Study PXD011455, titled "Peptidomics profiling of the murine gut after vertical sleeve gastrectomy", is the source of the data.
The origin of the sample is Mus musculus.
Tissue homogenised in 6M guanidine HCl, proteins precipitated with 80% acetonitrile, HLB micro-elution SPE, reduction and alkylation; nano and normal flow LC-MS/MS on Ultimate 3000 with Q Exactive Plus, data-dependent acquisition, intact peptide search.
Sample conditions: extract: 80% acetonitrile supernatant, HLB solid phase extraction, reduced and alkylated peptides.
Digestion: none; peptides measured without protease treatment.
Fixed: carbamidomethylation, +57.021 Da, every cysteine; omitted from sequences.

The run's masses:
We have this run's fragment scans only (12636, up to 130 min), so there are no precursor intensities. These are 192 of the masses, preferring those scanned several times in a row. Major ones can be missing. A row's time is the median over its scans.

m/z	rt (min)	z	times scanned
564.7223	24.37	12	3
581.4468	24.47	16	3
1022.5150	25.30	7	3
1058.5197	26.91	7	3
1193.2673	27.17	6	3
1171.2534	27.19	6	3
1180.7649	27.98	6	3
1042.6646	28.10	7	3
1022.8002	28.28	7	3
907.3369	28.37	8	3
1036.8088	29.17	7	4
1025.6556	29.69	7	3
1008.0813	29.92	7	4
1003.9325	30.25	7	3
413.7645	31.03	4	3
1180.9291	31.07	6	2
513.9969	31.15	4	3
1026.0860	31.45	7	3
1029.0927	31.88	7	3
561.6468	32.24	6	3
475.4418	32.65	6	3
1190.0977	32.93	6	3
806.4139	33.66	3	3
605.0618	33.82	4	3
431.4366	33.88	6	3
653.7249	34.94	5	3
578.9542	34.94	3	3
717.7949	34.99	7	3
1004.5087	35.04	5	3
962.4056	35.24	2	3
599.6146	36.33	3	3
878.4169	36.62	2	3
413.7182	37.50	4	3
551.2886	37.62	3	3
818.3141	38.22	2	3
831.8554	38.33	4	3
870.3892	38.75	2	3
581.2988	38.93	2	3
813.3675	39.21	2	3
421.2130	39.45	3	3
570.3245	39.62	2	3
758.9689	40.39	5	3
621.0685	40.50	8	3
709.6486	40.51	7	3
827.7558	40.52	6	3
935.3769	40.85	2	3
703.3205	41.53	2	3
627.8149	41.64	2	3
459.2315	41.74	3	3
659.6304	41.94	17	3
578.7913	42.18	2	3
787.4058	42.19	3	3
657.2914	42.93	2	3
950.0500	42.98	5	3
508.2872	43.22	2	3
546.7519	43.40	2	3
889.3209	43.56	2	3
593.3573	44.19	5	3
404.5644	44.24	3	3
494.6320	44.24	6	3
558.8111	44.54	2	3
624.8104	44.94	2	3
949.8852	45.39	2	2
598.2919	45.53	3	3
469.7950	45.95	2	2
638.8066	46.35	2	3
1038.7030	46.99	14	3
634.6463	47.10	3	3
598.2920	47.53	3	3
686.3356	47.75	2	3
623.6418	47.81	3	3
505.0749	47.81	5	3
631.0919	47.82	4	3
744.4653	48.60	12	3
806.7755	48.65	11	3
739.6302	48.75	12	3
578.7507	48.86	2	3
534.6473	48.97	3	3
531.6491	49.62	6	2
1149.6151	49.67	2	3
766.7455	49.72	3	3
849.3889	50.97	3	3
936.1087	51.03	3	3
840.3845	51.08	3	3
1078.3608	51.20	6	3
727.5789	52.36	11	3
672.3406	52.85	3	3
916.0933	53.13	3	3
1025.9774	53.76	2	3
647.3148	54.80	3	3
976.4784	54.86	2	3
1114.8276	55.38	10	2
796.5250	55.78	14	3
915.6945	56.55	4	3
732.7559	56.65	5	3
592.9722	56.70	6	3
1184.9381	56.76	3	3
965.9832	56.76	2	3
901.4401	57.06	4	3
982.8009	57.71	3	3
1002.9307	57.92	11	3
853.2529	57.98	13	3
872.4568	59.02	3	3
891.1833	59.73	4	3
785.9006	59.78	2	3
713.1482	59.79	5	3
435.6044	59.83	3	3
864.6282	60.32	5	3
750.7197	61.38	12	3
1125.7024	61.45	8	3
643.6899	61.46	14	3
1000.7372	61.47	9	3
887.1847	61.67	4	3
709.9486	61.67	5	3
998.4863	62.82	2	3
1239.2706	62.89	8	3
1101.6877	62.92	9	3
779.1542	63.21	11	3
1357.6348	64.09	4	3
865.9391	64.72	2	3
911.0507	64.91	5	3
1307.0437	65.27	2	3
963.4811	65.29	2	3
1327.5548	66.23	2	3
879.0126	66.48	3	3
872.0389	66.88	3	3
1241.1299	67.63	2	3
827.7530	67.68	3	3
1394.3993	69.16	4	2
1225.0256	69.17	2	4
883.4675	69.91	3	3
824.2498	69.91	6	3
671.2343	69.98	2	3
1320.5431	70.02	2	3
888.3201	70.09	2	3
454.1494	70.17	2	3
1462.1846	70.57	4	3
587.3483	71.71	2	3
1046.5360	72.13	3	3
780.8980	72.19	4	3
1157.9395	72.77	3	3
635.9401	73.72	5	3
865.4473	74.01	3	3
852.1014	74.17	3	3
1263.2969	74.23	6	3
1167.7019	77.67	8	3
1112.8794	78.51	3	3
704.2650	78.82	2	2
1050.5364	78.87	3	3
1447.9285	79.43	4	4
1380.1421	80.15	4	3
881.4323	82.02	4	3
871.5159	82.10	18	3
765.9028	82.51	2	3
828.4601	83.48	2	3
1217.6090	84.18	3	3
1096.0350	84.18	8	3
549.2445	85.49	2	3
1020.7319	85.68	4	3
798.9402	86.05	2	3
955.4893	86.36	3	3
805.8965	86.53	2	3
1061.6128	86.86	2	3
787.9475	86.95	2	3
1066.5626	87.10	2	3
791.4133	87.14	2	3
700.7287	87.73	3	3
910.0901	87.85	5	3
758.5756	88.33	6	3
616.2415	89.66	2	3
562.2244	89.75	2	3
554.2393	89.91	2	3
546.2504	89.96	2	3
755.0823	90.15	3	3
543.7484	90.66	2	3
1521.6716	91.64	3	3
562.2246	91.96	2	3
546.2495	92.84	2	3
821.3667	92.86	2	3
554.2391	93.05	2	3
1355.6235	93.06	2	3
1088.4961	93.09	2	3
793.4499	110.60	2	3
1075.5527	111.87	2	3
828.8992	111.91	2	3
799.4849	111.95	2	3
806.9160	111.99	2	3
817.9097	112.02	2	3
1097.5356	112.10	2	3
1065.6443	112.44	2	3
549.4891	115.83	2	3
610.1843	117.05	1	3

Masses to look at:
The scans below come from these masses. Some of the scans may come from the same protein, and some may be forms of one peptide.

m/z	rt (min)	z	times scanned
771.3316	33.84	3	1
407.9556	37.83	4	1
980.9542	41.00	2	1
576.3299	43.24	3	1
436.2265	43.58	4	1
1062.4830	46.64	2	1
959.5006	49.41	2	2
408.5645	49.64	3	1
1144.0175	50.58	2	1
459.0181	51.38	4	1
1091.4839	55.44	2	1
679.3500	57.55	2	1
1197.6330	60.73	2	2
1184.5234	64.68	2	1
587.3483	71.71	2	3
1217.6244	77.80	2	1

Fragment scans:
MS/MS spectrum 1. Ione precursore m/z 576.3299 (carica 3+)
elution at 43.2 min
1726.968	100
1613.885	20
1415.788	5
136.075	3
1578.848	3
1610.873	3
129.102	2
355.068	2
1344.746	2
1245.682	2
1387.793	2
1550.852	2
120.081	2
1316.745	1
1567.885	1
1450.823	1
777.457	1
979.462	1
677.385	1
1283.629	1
Top hit: VFRRYVEVGRVAYI (prob. 60%)
Protein: Large ribosomal subunit protein eL14 (Rpl14, Q9CR57), if the peptide is right
Fragment assignments:
p 1726.968
b12-NH3 1415.788
imm(Y) 136.075
b13-NH3 1578.848
y13-NH3 1610.873
b11-NH3 1344.746
b10-NH3 1245.682
imm(F) 120.081
y7 777.457

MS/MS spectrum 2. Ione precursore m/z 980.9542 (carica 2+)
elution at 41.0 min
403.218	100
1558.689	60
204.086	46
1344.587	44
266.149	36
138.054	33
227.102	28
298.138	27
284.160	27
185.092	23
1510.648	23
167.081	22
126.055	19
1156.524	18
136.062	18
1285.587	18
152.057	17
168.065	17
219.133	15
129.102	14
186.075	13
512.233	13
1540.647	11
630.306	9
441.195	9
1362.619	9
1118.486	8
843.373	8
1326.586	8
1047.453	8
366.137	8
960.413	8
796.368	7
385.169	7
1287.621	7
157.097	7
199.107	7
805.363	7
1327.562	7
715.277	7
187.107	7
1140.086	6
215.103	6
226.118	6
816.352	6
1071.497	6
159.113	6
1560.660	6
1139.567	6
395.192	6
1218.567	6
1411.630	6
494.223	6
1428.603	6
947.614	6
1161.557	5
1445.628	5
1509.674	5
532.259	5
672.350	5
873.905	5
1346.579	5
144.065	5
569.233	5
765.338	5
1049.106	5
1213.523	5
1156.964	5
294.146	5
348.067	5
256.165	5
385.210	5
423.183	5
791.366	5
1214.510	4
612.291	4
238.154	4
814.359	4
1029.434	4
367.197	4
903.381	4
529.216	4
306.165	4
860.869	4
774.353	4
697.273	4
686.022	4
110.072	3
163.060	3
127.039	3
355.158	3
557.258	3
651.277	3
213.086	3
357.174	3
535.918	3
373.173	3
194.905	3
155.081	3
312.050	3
Top hit: [+42.0106]-ATPEASGSGEKVEGSEPSVT (prob. 99%)
Protein: Cytochrome b5 type B (Cyb5b, Q9CQX2)
Fragment assignments:
y4 403.218
b16 1558.689
internal PEA 298.138
a3 284.160
b13 1285.587
y2 219.133
b5 512.233
b16-H2O 1540.647
b4 441.195
y14 1362.619
internal PEAS 385.169
y13-H2O 1287.621
y8 805.363
a2 187.107
b2 215.103
y12 1218.567
b15-H2O 1411.630
b5-H2O 494.223
y11 1161.557
y5 532.259
y18++ 873.905
b3-H2O 294.146
y4-H2O 385.210
b4-H2O 423.183
y3 306.165
internal VEGS 373.173

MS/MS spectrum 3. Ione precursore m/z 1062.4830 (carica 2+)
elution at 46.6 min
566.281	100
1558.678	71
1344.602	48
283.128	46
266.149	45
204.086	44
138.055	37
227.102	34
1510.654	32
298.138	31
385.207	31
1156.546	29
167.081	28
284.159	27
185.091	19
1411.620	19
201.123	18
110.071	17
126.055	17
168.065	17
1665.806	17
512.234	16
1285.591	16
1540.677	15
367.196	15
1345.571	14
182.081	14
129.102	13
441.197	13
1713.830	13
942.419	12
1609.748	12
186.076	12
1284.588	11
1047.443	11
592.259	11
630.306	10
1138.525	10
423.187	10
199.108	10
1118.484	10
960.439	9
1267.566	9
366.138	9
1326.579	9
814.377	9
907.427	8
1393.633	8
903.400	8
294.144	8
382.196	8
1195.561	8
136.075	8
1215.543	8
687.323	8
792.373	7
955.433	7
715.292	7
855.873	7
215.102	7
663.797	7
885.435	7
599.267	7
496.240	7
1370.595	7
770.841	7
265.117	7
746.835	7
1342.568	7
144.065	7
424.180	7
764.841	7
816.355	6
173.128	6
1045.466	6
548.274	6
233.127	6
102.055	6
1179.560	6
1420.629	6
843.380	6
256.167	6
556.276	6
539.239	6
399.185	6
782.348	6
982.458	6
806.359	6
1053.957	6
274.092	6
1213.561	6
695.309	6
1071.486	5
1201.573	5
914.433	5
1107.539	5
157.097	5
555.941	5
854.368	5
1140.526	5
Relative to scan 2, this peptide measures about 163.06 Da heavier. The peaks in common include scan 2's b2, b4, b5, b13 and b16. Moved by the same mass, divided by the ion's charge: that scan's y2 to 382.196 (y3 here), y4 to 566.281 (y5 here), y18++ to 955.433 (y19++ here).
Top hit: [+42.0106]-ATPEASGSGEKVEGSEPSVTY (prob. 99%)
Protein: Cytochrome b5 type B (Cyb5b, Q9CQX2)
Fragment assignments:
y5 566.281
b16 1558.678
y2 283.128
internal PEA 298.138
internal PSVT 385.207
b12 1156.546
a3 284.159
b15-H2O 1411.620
b5 512.234
b13 1285.591
b16-H2O 1540.677
y1 182.081
b4 441.197
b12-H2O 1138.525
b4-H2O 423.187
b13-H2O 1267.566
b3-H2O 294.144
y3 382.196
imm(Y) 136.075
y19++ 955.433
b2 215.102
b6 599.267
b16-H2O++ 770.841
y2-H2O 265.117
y5-H2O 548.274
imm(E) 102.055
internal TPEA 399.185
y7 782.348

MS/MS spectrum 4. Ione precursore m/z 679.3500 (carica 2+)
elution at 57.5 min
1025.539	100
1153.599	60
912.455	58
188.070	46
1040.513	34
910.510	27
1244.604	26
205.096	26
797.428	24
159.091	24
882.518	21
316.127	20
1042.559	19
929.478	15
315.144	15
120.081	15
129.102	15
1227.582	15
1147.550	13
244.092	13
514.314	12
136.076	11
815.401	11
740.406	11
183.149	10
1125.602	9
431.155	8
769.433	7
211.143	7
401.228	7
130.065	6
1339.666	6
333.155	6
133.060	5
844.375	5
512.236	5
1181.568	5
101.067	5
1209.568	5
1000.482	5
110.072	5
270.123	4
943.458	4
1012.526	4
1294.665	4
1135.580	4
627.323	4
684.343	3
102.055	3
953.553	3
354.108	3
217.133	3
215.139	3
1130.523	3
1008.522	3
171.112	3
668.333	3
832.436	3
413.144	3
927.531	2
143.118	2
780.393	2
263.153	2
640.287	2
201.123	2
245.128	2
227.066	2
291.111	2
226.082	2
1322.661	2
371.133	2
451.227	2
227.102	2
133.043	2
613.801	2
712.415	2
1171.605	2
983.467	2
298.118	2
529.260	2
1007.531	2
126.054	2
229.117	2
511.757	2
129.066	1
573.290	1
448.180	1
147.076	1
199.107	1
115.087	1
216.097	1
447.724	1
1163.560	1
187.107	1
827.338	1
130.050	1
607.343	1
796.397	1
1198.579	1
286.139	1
Top hit: LPFRPEGLDQW (prob. 99%)
Protein: Peptide YY (Pyy, Q9EPS2)
Fragment assignments:
b9 1025.539
b10 1153.599
b8 910.510
y10 1244.604
y1 205.096
b7 797.428
imm(W) 159.091
a8 882.518
y2-NH3 316.127
y2-H2O 315.144
imm(F) 120.081
y10-NH3 1227.582
y9 1147.550
internal DQ 244.092
b4 514.314
b6 740.406
a2 183.149
a10 1125.602
y3-NH3 431.155
a7 769.433
b2 211.143
internal PFR 401.228
y2 333.155
y7 844.375
internal PEGLD 512.236
y8 1000.482
b10-H2O 1135.580
internal PFRPE 627.323
internal PFRPEG 684.343
imm(E) 102.055
internal PF-CO 217.133
y9-NH3 1130.523
internal GL 171.112
internal GL-CO 143.118
internal PEGLDQ 640.287
internal LD-CO 201.123
internal PF 245.128
internal PE 227.102
y10-H2O++ 613.801
a6 712.415
b9-H2O 1007.531
internal LD 229.117
y3 448.180
internal PE-CO 199.107
internal DQ-CO 216.097
internal GLD 286.139

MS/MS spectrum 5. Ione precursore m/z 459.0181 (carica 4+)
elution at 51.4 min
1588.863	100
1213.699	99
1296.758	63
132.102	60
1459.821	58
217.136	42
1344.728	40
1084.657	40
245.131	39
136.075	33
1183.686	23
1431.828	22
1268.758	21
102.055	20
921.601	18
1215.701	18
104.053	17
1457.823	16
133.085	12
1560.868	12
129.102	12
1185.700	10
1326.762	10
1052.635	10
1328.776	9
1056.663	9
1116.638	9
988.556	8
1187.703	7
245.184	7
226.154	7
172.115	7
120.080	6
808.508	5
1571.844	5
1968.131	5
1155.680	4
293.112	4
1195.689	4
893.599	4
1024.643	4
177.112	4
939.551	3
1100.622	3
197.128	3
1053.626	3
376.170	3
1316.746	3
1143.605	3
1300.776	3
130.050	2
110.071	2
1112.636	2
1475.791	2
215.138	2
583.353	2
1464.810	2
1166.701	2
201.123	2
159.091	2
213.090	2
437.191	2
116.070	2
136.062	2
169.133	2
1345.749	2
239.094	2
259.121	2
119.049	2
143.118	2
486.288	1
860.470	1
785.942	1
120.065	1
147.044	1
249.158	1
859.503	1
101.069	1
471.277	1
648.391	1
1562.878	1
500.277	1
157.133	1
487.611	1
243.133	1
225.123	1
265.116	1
Top hit: MLMPKKNRIAIYELL (prob. 99%)
Protein: Small ribosomal subunit protein eS10 (Rps10, P63325)
Fragment assignments:
b13 1588.863
b11 1296.758
y1 132.102
b12 1459.821
a2 217.136
b2 245.131
imm(Y) 136.075
b10 1183.686
a12 1431.828
a11 1268.758
imm(E) 102.055
y10-NH3 1215.701
imm(M) 104.053
a13 1560.868
y2 245.184
internal PK 226.154
b13-NH3 1571.844
a10 1155.680
internal YE 293.112
b3 376.170
b9 1112.636
internal EL-CO 215.138
b8++ 500.277
internal EL 243.133
internal EL-H2O 225.123
internal YE-CO 265.116

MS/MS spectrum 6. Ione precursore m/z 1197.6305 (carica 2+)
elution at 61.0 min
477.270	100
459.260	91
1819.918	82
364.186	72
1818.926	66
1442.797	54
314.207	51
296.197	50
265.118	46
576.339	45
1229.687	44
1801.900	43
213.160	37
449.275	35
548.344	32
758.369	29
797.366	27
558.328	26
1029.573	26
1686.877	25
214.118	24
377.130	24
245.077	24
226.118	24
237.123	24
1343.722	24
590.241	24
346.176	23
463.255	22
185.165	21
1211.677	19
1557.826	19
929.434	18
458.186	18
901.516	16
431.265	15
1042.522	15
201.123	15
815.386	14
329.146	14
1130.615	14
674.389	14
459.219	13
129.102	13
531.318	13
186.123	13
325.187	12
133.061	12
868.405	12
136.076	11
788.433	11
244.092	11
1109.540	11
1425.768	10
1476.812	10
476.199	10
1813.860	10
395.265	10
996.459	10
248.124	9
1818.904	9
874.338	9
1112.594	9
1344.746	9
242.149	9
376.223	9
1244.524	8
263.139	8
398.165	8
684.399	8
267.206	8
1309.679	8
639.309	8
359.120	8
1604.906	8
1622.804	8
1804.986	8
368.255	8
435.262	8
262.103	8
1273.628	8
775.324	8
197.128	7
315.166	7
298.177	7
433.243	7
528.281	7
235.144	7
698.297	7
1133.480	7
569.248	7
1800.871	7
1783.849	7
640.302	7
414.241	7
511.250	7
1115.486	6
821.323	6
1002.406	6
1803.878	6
Top hit: LVTYVPVTTFKNLQTVNVDEN (prob. 99%)
Protein: Large ribosomal subunit protein eL31 (Rpl31, P62900)
Fragment assignments:
b4 477.270
b4-H2O 459.260
y16 M+1 1819.918
internal VTY 364.186
y16 1818.926
b3 314.207
b3-H2O 296.197
b5 576.339
y16-NH3 1801.900
b2 213.160
a4 449.275
a5 548.344
b5-H2O 558.328
y3 377.130
y2-NH3 245.077
y5 590.241
internal VTY-H2O 346.176
internal VTYV 463.255
a2 185.165
y4-H2O 458.186
internal NVD 329.146
internal PVTTFK 674.389
y1 133.061
imm(Y) 136.076
y2-H2O 244.092
y4 476.199
y3-H2O 359.120
b14 1604.906
y14 1622.804
y2 262.103
y11 1273.628
internal TVN 315.166
internal PVT 298.177

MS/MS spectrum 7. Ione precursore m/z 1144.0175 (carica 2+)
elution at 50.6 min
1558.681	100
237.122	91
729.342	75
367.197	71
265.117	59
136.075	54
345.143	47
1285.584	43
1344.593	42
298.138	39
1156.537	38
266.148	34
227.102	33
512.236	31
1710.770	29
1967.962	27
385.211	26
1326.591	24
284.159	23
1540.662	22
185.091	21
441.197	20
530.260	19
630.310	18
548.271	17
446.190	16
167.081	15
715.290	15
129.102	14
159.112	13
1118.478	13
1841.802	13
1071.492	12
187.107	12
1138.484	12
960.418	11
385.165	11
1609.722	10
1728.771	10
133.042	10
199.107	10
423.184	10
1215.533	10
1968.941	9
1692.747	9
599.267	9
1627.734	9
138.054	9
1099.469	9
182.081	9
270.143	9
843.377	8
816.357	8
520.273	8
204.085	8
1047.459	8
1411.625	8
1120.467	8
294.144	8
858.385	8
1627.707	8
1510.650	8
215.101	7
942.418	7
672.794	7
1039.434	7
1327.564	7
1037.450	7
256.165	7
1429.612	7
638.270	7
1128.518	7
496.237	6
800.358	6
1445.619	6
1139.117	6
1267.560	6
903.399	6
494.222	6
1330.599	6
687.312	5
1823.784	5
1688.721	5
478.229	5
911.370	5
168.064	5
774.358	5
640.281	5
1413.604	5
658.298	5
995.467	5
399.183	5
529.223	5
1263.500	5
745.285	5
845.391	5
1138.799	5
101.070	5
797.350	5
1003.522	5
Compared with scan 3, the neutral mass is about 163.07 Da heavier. Recurring here: scan 3's b2, b4, b5, b6, b12, b13, b16 and y1. Shifted by that mass: scan 3's y2 to 446.190 (y3 here), y5 to 729.342 (y6 here).
Top hit: [+42.0106]-ATPEASGSGEKVEGSEPSVTYY (prob. 99%)
Protein: Cytochrome b5 type B (Cyb5b, Q9CQX2)
Fragment assignments:
b16 1558.681
y6 729.342
imm(Y) 136.075
y2 345.143
b13 1285.584
internal PEA 298.138
b12 1156.537
b5 512.236
a3 284.159
b16-H2O 1540.662
b4 441.197
internal PSVTY 548.271
y3 446.190
a2 187.107
b4-H2O 423.184
b6 599.267
y1 182.081
b15-H2O 1411.625
b3-H2O 294.144
y7 858.385
b2 215.101
b7-H2O 638.270
b5-H2O 494.222
b10-H2O 911.370
internal TPEA 399.183
internal PEASGS 529.223

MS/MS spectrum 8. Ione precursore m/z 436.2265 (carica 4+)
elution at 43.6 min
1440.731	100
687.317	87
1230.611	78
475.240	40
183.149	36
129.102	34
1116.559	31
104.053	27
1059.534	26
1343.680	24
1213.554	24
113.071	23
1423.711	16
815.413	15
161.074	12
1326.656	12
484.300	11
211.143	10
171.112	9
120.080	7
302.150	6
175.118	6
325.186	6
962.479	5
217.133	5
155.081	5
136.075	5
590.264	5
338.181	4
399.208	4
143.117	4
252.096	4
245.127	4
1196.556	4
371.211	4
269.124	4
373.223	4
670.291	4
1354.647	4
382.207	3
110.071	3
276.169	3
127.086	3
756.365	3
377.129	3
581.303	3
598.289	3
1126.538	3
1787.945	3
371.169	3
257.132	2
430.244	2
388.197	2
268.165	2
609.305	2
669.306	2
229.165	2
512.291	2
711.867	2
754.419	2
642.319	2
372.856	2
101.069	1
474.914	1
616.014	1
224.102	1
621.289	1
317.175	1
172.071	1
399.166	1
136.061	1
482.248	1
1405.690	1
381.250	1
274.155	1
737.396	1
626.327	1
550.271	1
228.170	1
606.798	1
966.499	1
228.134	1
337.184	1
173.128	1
Top hit: LGMPINGPFKPDHYR (prob. 99%)
Protein: Adenosylhomocysteinase (Ahcy, P50247)
Fragment assignments:
y12 1440.731
y5 687.317
y3 475.240
internal PI-CO 183.149
y9 1116.559
imm(M) 104.053
y8 1059.534
y11 1343.680
y12-NH3 1423.711
y6 815.413
y11-NH3 1326.656
internal PI 211.143
b2 171.112
imm(F) 120.080
b3 302.150
y1 175.118
internal PIN 325.186
y7 962.479
internal PF-CO 217.133
internal GP 155.081
imm(Y) 136.075
y4 590.264
y2 338.181
b4 399.208
a2 143.117
internal PF 245.127
a4 371.211
internal NGP 269.124
internal PFK 373.223
y5-NH3 670.291
internal PING 382.207
imm(H) 110.071
internal FK 276.169
internal GP-CO 127.086
internal GPFK 430.244
b6-NH3 609.305
y5-H2O 669.306
b5 512.291
y12-H2O++ 711.867
y9+++ 372.856
internal NG 172.071
a3 274.155
b6 626.327
y9-NH3++ 550.271
y10-H2O++ 606.798
internal IN 228.134

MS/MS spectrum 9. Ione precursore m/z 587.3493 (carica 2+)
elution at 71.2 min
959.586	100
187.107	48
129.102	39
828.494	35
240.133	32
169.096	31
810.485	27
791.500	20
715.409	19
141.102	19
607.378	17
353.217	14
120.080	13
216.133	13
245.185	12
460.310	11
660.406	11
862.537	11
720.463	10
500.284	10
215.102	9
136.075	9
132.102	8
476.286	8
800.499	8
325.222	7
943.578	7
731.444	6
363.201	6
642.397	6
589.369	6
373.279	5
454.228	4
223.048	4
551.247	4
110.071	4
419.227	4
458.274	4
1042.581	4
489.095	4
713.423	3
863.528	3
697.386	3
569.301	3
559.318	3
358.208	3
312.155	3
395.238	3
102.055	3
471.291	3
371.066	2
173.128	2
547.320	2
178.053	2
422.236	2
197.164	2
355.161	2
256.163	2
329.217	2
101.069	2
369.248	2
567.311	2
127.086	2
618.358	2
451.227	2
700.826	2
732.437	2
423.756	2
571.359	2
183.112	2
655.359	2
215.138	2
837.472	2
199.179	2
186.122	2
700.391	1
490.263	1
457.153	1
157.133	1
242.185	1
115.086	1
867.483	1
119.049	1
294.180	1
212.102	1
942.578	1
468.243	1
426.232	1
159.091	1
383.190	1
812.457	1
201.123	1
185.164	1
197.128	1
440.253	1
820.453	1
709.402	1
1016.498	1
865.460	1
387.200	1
Top hit: DVPAALFSKLL (prob. 99%)
Protein: Peptide YY (Pyy, Q9EPS2)
Fragment assignments:
y9 959.586
a2 187.107
internal PAA 240.133
y7 791.500
y5 607.378
internal PAAL 353.217
imm(F) 120.080
y2 245.185
y4 460.310
y8 862.537
y6 720.463
internal PAALF 500.284
b2 215.102
y1 132.102
internal LFSK 476.286
internal FSK 363.201
y5-H2O 589.369
y3 373.279
b5 454.228
internal ALFS 419.227
b10 1042.581
b3 312.155
y9-H2O++ 471.291
internal AAL 256.163
internal SKL 329.217
b6 567.311
a5 426.232
b4 383.190

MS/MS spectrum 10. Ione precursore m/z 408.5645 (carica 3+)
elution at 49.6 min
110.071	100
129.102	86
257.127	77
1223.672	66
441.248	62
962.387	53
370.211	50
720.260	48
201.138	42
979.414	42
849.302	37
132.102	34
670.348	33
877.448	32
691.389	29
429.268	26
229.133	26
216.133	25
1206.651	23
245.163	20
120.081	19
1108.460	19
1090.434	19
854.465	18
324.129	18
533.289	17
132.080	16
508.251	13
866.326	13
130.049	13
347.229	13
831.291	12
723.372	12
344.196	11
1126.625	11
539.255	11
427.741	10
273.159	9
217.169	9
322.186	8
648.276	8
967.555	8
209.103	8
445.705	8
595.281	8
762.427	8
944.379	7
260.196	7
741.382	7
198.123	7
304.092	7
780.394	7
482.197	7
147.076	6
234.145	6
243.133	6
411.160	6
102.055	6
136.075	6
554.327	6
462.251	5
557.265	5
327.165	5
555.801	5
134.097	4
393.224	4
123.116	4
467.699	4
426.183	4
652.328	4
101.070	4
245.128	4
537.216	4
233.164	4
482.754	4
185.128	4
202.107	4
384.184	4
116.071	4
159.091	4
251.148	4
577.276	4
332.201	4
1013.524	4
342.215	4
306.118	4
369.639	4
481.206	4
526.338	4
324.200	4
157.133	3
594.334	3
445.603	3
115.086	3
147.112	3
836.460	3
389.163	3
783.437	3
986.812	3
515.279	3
Top hit: no confident match

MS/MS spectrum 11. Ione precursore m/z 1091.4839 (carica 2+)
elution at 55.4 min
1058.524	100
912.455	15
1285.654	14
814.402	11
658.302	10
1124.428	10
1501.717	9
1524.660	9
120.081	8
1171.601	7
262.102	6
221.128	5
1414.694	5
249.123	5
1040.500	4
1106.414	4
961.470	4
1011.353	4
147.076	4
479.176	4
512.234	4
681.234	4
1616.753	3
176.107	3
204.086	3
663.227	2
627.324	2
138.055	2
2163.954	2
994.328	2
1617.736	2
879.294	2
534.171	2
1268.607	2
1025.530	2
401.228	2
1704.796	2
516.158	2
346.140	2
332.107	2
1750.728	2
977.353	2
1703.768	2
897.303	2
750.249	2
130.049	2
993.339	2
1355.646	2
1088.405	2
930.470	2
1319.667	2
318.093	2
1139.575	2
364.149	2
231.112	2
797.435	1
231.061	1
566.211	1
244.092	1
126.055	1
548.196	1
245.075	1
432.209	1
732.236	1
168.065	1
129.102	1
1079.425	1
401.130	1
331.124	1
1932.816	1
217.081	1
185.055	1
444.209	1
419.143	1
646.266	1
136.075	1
Top hit: FTDDSDSENLPFRPEGLDQ (prob. 99%)
Protein: Peptide YY (Pyy, Q9EPS2)
Fragment assignments:
y9 1058.524
y11 1285.654
y7 814.402
y6 658.302
b10 1124.428
y13 1501.717
b13 1524.660
imm(F) 120.081
y10 1171.601
y2 262.102
a2 221.128
y12 1414.694
b2 249.123
b10-H2O 1106.414
y8 961.470
b9 1011.353
y1 147.076
b4 479.176
internal PEGLD 512.234
b6 681.234
y14 1616.753
b6-H2O 663.227
internal PFRPE 627.324
b9-NH3 994.328
b8-H2O 879.294
internal PFR 401.228
b3-H2O 346.140
internal TDD 332.107
y15 1703.768
b8 897.303
b7-H2O 750.249
y1-NH3 130.049
b9-H2O 993.339
internal DDS 318.093
b3 364.149
b2-H2O 231.112
internal DD 231.061
b5 566.211
y2-H2O 244.092
b5-H2O 548.196
y2-NH3 245.075
y4 432.209
internal SEN 331.124
internal TD 217.081
internal SENL 444.209
internal TDDS 419.143

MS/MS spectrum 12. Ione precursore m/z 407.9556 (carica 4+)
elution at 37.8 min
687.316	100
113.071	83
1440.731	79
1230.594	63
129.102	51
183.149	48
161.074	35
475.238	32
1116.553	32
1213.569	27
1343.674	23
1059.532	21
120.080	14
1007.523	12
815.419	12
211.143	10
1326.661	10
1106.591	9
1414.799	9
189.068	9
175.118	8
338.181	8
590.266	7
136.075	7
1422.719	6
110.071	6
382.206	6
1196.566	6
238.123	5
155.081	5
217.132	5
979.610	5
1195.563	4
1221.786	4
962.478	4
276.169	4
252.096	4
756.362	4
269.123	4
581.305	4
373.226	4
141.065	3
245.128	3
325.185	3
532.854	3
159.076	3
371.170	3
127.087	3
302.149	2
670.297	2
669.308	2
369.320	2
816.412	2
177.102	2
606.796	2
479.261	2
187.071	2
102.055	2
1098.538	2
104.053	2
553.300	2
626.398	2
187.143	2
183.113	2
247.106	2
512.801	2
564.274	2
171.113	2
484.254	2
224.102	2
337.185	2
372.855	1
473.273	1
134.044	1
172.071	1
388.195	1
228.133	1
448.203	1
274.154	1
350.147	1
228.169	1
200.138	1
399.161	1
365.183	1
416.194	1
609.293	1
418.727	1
Relative to scan 8, this peptide measures about 113.08 Da lighter. The peaks in common include that scan's y5, y6, y7, y8, y9, y9+++, y11 and y12. Shifted by that mass: scan 8's b3 to 189.068 (b2 here).
Top hit: GMPINGPFKPDHYR (prob. 99%)
Protein: Adenosylhomocysteinase (Ahcy, P50247)
Fragment assignments:
y5 687.316
y12 1440.731
y10 1230.594
internal PI-CO 183.149
a2 161.074
y3 475.238
y9 1116.553
y10-NH3 1213.569
y11 1343.674
y8 1059.532
imm(F) 120.080
y6 815.419
internal PI 211.143
y11-NH3 1326.661
b2 189.068
y1 175.118
y2 338.181
y4 590.266
imm(Y) 136.075
y12-H2O 1422.719
imm(H) 110.071
internal PING 382.206
y3++ 238.123
internal GP 155.081
internal PF-CO 217.132
y7 962.478
internal FK 276.169
internal NGP 269.123
internal PF 245.128
internal PIN 325.185
internal GP-CO 127.087
internal GPF 302.149
y5-NH3 670.297
y5-H2O 669.308
y10-H2O++ 606.796
internal PINGP 479.261
y9-H2O 1098.538
imm(M) 104.053
y9+++ 372.855
internal NG 172.071
internal IN 228.133
internal PDH 350.147
internal IN-CO 200.138
internal NGPF 416.194

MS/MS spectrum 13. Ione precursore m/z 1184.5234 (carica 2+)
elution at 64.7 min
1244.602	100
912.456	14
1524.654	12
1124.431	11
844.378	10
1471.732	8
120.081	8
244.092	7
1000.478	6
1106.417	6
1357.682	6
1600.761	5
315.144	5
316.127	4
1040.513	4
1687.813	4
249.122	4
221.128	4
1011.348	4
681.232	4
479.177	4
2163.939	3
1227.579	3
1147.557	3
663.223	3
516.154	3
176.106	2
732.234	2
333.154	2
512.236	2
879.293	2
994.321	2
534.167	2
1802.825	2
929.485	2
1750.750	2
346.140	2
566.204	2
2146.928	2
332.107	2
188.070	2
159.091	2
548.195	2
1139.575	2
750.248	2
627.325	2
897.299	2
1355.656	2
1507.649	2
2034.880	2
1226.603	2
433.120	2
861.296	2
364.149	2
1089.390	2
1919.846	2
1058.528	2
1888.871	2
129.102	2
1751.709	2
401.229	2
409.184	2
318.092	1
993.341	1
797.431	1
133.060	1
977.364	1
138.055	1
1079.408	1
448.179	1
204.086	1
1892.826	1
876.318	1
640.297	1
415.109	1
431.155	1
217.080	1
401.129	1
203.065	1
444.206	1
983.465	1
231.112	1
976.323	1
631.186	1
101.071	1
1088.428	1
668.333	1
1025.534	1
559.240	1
Against scan 11, the neutral mass is about 186.08 Da heavier. Shared peaks include that scan's b3, b4, b5, b6, b8, b9, b10 and b13. Moved by the same mass: scan 11's y1 to 333.154 (y2 here), y2 to 448.179 (y3 here), y6 to 844.378 (y7 here), y7 to 1000.478 (y8 here), y8 to 1147.557 (y9 here).
Top hit: FTDDSDSENLPFRPEGLDQW (prob. 99%)
Protein: Peptide YY (Pyy, Q9EPS2)
Fragment assignments:
y10 1244.602
b13 1524.654
b10 1124.431
y7 844.378
y12 1471.732
imm(F) 120.081
internal EN 244.092
y8 1000.478
b10-H2O 1106.417
y11 1357.682
y13 1600.761
y2-H2O 315.144
y2-NH3 316.127
y14 1687.813
b2 249.122
a2 221.128
b9 1011.348
b6 681.232
b4 479.177
b19 2163.939
y10-NH3 1227.579
y9 1147.557
b6-H2O 663.223
y2 333.154
internal PEGLD 512.236
b8-H2O 879.293
b9-NH3 994.321
y15 1802.825
b15 1750.750
b3-H2O 346.140
b5 566.204
b19-NH3 2146.928
internal TDD 332.107
imm(W) 159.091
b5-H2O 548.195
b7-H2O 750.248
internal PFRPE 627.325
b8 897.299
y10-H2O 1226.603
internal DDSD 433.120
b3 364.149
internal PFR 401.229
internal DDS 318.092
b9-H2O 993.341
y3 448.179
y3-NH3 431.155
internal TD 217.080
internal DS 203.065
internal SENL 444.206
y8-NH3 983.465
b2-H2O 231.112
imm(Q) 101.071

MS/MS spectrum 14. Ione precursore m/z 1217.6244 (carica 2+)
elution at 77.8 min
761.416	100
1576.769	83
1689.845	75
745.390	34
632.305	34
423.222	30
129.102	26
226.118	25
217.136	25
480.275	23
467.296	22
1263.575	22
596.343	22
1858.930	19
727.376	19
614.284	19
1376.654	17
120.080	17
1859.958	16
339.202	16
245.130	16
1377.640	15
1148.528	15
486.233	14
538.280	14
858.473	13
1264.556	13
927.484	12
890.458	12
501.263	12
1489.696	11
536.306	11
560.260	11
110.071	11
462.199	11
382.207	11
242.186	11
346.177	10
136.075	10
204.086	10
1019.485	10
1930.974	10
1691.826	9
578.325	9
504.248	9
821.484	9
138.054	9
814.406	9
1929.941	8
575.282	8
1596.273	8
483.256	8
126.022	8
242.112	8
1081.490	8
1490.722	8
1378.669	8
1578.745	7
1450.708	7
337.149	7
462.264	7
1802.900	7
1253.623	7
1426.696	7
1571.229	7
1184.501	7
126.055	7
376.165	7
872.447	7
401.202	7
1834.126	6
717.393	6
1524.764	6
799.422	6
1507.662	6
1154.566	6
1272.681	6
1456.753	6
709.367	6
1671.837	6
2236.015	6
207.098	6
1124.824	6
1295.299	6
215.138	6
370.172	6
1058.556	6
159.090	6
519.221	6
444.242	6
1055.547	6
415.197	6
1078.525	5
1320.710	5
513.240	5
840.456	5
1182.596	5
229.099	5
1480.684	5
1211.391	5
Top hit: MITSAAGIISLLDEEEPQLKEF (prob. 99%)
Protein: 26S proteasome non-ATPase regulatory subunit 1 (Psmd1, Q3TXS7)
Fragment assignments:
y6 761.416
y13 1576.769
y14 1689.845
b8 745.390
b7 632.305
y3 423.222
internal PQ 226.118
a2 217.136
internal PQLK 467.296
y10 1263.575
b8-H2O 727.376
y11 1376.654
imm(F) 120.080
y16 1859.958
internal PQL 339.202
b2 245.130
y9 1148.528
b5-H2O 486.233
b9 858.473
b10-H2O 927.484
y7 890.458
y4 536.306
internal LK 242.186
b3 346.177
y17 1930.974
b5 504.248
b6 575.282
y7-H2O 872.447
a8 717.393
y14-H2O 1671.837
internal IT 215.138
b4-H2O 415.197
b9-H2O 840.456

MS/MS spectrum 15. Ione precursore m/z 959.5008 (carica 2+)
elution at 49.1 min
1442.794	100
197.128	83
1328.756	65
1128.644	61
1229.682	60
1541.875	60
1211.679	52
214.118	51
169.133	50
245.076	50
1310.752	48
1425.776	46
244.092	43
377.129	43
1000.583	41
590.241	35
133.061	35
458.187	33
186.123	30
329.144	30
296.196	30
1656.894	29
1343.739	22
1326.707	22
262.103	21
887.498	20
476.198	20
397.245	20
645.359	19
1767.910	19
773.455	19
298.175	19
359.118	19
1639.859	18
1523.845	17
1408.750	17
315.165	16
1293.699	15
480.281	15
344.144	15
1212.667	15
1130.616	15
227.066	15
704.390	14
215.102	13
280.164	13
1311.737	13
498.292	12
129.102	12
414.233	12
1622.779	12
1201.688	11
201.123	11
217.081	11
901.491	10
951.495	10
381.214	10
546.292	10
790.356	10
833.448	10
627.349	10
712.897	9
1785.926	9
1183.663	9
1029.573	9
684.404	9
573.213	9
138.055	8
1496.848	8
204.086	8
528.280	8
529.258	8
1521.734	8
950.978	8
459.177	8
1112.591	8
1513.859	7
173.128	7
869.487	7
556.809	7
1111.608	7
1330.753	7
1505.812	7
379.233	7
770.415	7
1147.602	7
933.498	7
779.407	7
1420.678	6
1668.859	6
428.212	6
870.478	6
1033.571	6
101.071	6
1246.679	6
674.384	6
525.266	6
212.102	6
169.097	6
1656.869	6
Against scan 6, the neutral mass is about 476.26 Da lighter. Recurring here: scan 6's y1, y2, y3, y4 and y5. Shifted by that mass: scan 6's b14 to 1128.644 (b10 here).
Top hit: VPVTTFKNLQTVNVDEN (prob. 99%)
Protein: Large ribosomal subunit protein eL31 (Rpl31, P62900)
Fragment assignments:
b13 1442.794
b2 197.128
b12 1328.756
b10 1128.644
b11 1229.682
b14 1541.875
b11-H2O 1211.679
internal VN 214.118
a2 169.133
y2-NH3 245.076
b12-H2O 1310.752
b13-NH3 1425.776
y2-H2O 244.092
y3 377.129
b9 1000.583
y5 590.241
y1 133.061
y4-H2O 458.187
internal VN-CO 186.123
internal NVD 329.144
b3 296.196
b15 1656.894
y2 262.103
b8 887.498
y4 476.198
b4 397.245
b6 645.359
b16-H2O 1767.910
b7 773.455
internal PVT 298.175
y3-H2O 359.118
b15-NH3 1639.859
b14-H2O 1523.845
internal TVN 315.165
b5-H2O 480.281
internal VDE 344.144
b11-NH3 1212.667
internal VD 215.102
internal PVT-H2O 280.164
b12-NH3 1311.737
b5 498.292
internal TVNV 414.233
a11 1201.688
internal VT 201.123
internal PVTTF 546.292
y7 790.356
b6-H2O 627.349
b13-H2O++ 712.897
b16 1785.926
y5-NH3 573.213
p-NH3++ 950.978
internal VT-CO 173.128
b8-H2O 869.487
b10-NH3 1111.608
b4-H2O 379.233
internal VNVD 428.212
b8-NH3 870.478
imm(Q) 101.071
internal PVTTFK 674.384

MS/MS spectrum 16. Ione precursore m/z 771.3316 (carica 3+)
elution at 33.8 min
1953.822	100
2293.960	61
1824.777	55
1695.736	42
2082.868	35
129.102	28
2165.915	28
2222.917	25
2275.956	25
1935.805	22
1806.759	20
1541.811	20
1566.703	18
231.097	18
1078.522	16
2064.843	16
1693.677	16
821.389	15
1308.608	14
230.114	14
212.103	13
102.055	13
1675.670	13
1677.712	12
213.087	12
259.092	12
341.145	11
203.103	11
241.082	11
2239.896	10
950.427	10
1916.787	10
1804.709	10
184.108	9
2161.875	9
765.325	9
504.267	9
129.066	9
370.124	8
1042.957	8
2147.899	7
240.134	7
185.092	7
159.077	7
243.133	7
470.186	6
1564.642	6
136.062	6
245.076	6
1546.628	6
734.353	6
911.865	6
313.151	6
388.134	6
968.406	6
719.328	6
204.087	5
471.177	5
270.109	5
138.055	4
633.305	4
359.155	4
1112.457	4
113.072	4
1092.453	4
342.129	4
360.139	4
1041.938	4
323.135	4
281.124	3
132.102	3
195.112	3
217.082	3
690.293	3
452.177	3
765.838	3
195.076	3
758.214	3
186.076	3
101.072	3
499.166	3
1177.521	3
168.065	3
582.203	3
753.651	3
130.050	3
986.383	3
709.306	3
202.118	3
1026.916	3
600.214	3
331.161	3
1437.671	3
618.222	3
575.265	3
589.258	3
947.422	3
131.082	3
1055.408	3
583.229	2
Top hit: AGTEEEEEETEKESTEKDEL (prob. 99%)
Protein: Endoplasmin (Hsp90b1, P08113)
Fragment assignments:
y16 1953.822
y15 1824.777
y14 1695.736
y17 2082.868
y18-H2O 2165.915
y19-H2O 2222.917
y16-H2O 1935.805
y15-H2O 1806.759
y13 1566.703
internal TE 231.097
y9 1078.522
y17-H2O 2064.843
y7 821.389
y11 1308.608
b3 230.114
b3-H2O 212.103
imm(E) 102.055
y14-H2O 1677.712
internal TE-H2O 213.087
internal EE 259.092
b4-H2O 341.145
internal TE-CO 203.103
internal EE-H2O 241.082
y8 950.427
p-H2O+++ 765.325
y4 504.267
b2 129.066
internal EEE-H2O 370.124
internal GT 159.077
y2-H2O 243.133
b5-H2O 470.186
internal DE 245.076
y6 734.353
internal EEE 388.134
y16-H2O++ 968.406
y12++ 719.328
y5 633.305
b4 359.155
y19-NH3++ 1112.457
y18++ 1092.453
internal TEE-H2O 342.129
internal TEE 360.139
y17++ 1041.938
y1 132.102
internal ES 217.082
a2 101.072
a3 202.118
a4 331.161
y12 1437.671
internal GT-CO 131.082

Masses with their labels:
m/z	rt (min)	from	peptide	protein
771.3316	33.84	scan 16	AGTEEEEEETEKESTEKDEL	Hsp90b1
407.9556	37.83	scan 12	GMPINGPFKPDHYR	Ahcy
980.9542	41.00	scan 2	[+42.0106]-ATPEASGSGEKVEGSEPSVT	Cyb5b
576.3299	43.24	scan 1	VFRRYVEVGRVAYI (uncertain)	Rpl14, if the peptide is right
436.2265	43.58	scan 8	LGMPINGPFKPDHYR	Ahcy
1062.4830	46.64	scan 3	[+42.0106]-ATPEASGSGEKVEGSEPSVTY	Cyb5b
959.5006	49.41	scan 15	VPVTTFKNLQTVNVDEN	Rpl31
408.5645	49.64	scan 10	unknown	-
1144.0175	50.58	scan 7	[+42.0106]-ATPEASGSGEKVEGSEPSVTYY	Cyb5b
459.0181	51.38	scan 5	MLMPKKNRIAIYELL	Rps10
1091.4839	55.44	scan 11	FTDDSDSENLPFRPEGLDQ	Pyy
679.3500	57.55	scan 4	LPFRPEGLDQW	Pyy
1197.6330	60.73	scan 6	LVTYVPVTTFKNLQTVNVDEN	Rpl31
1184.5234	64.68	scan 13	FTDDSDSENLPFRPEGLDQW	Pyy
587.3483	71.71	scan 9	DVPAALFSKLL	Pyy
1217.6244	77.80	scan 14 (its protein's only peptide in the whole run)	MITSAAGIISLLDEEEPQLKEF	Psmd1 (rests on one peptide)

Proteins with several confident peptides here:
- Scans 2, 3 and 7: 3 peptides of Cytochrome b5 type B (Cyb5b, Q9CQX2). These scans cover residues 2-23 of its 146 residues.
- Scans 4, 9, 11 and 13: 4 peptides of Peptide YY (Pyy, Q9EPS2). These scans cover residues 68-98 of its 98 residues.
- Scans 6 and 15: 2 peptides of Large ribosomal subunit protein eL31 (Rpl31, P62900). These scans cover residues 105-125 of its 125 residues.
- Scans 8 and 12: 2 peptides of Adenosylhomocysteinase (Ahcy, P50247). These scans cover residues 417-431 of its 432 residues.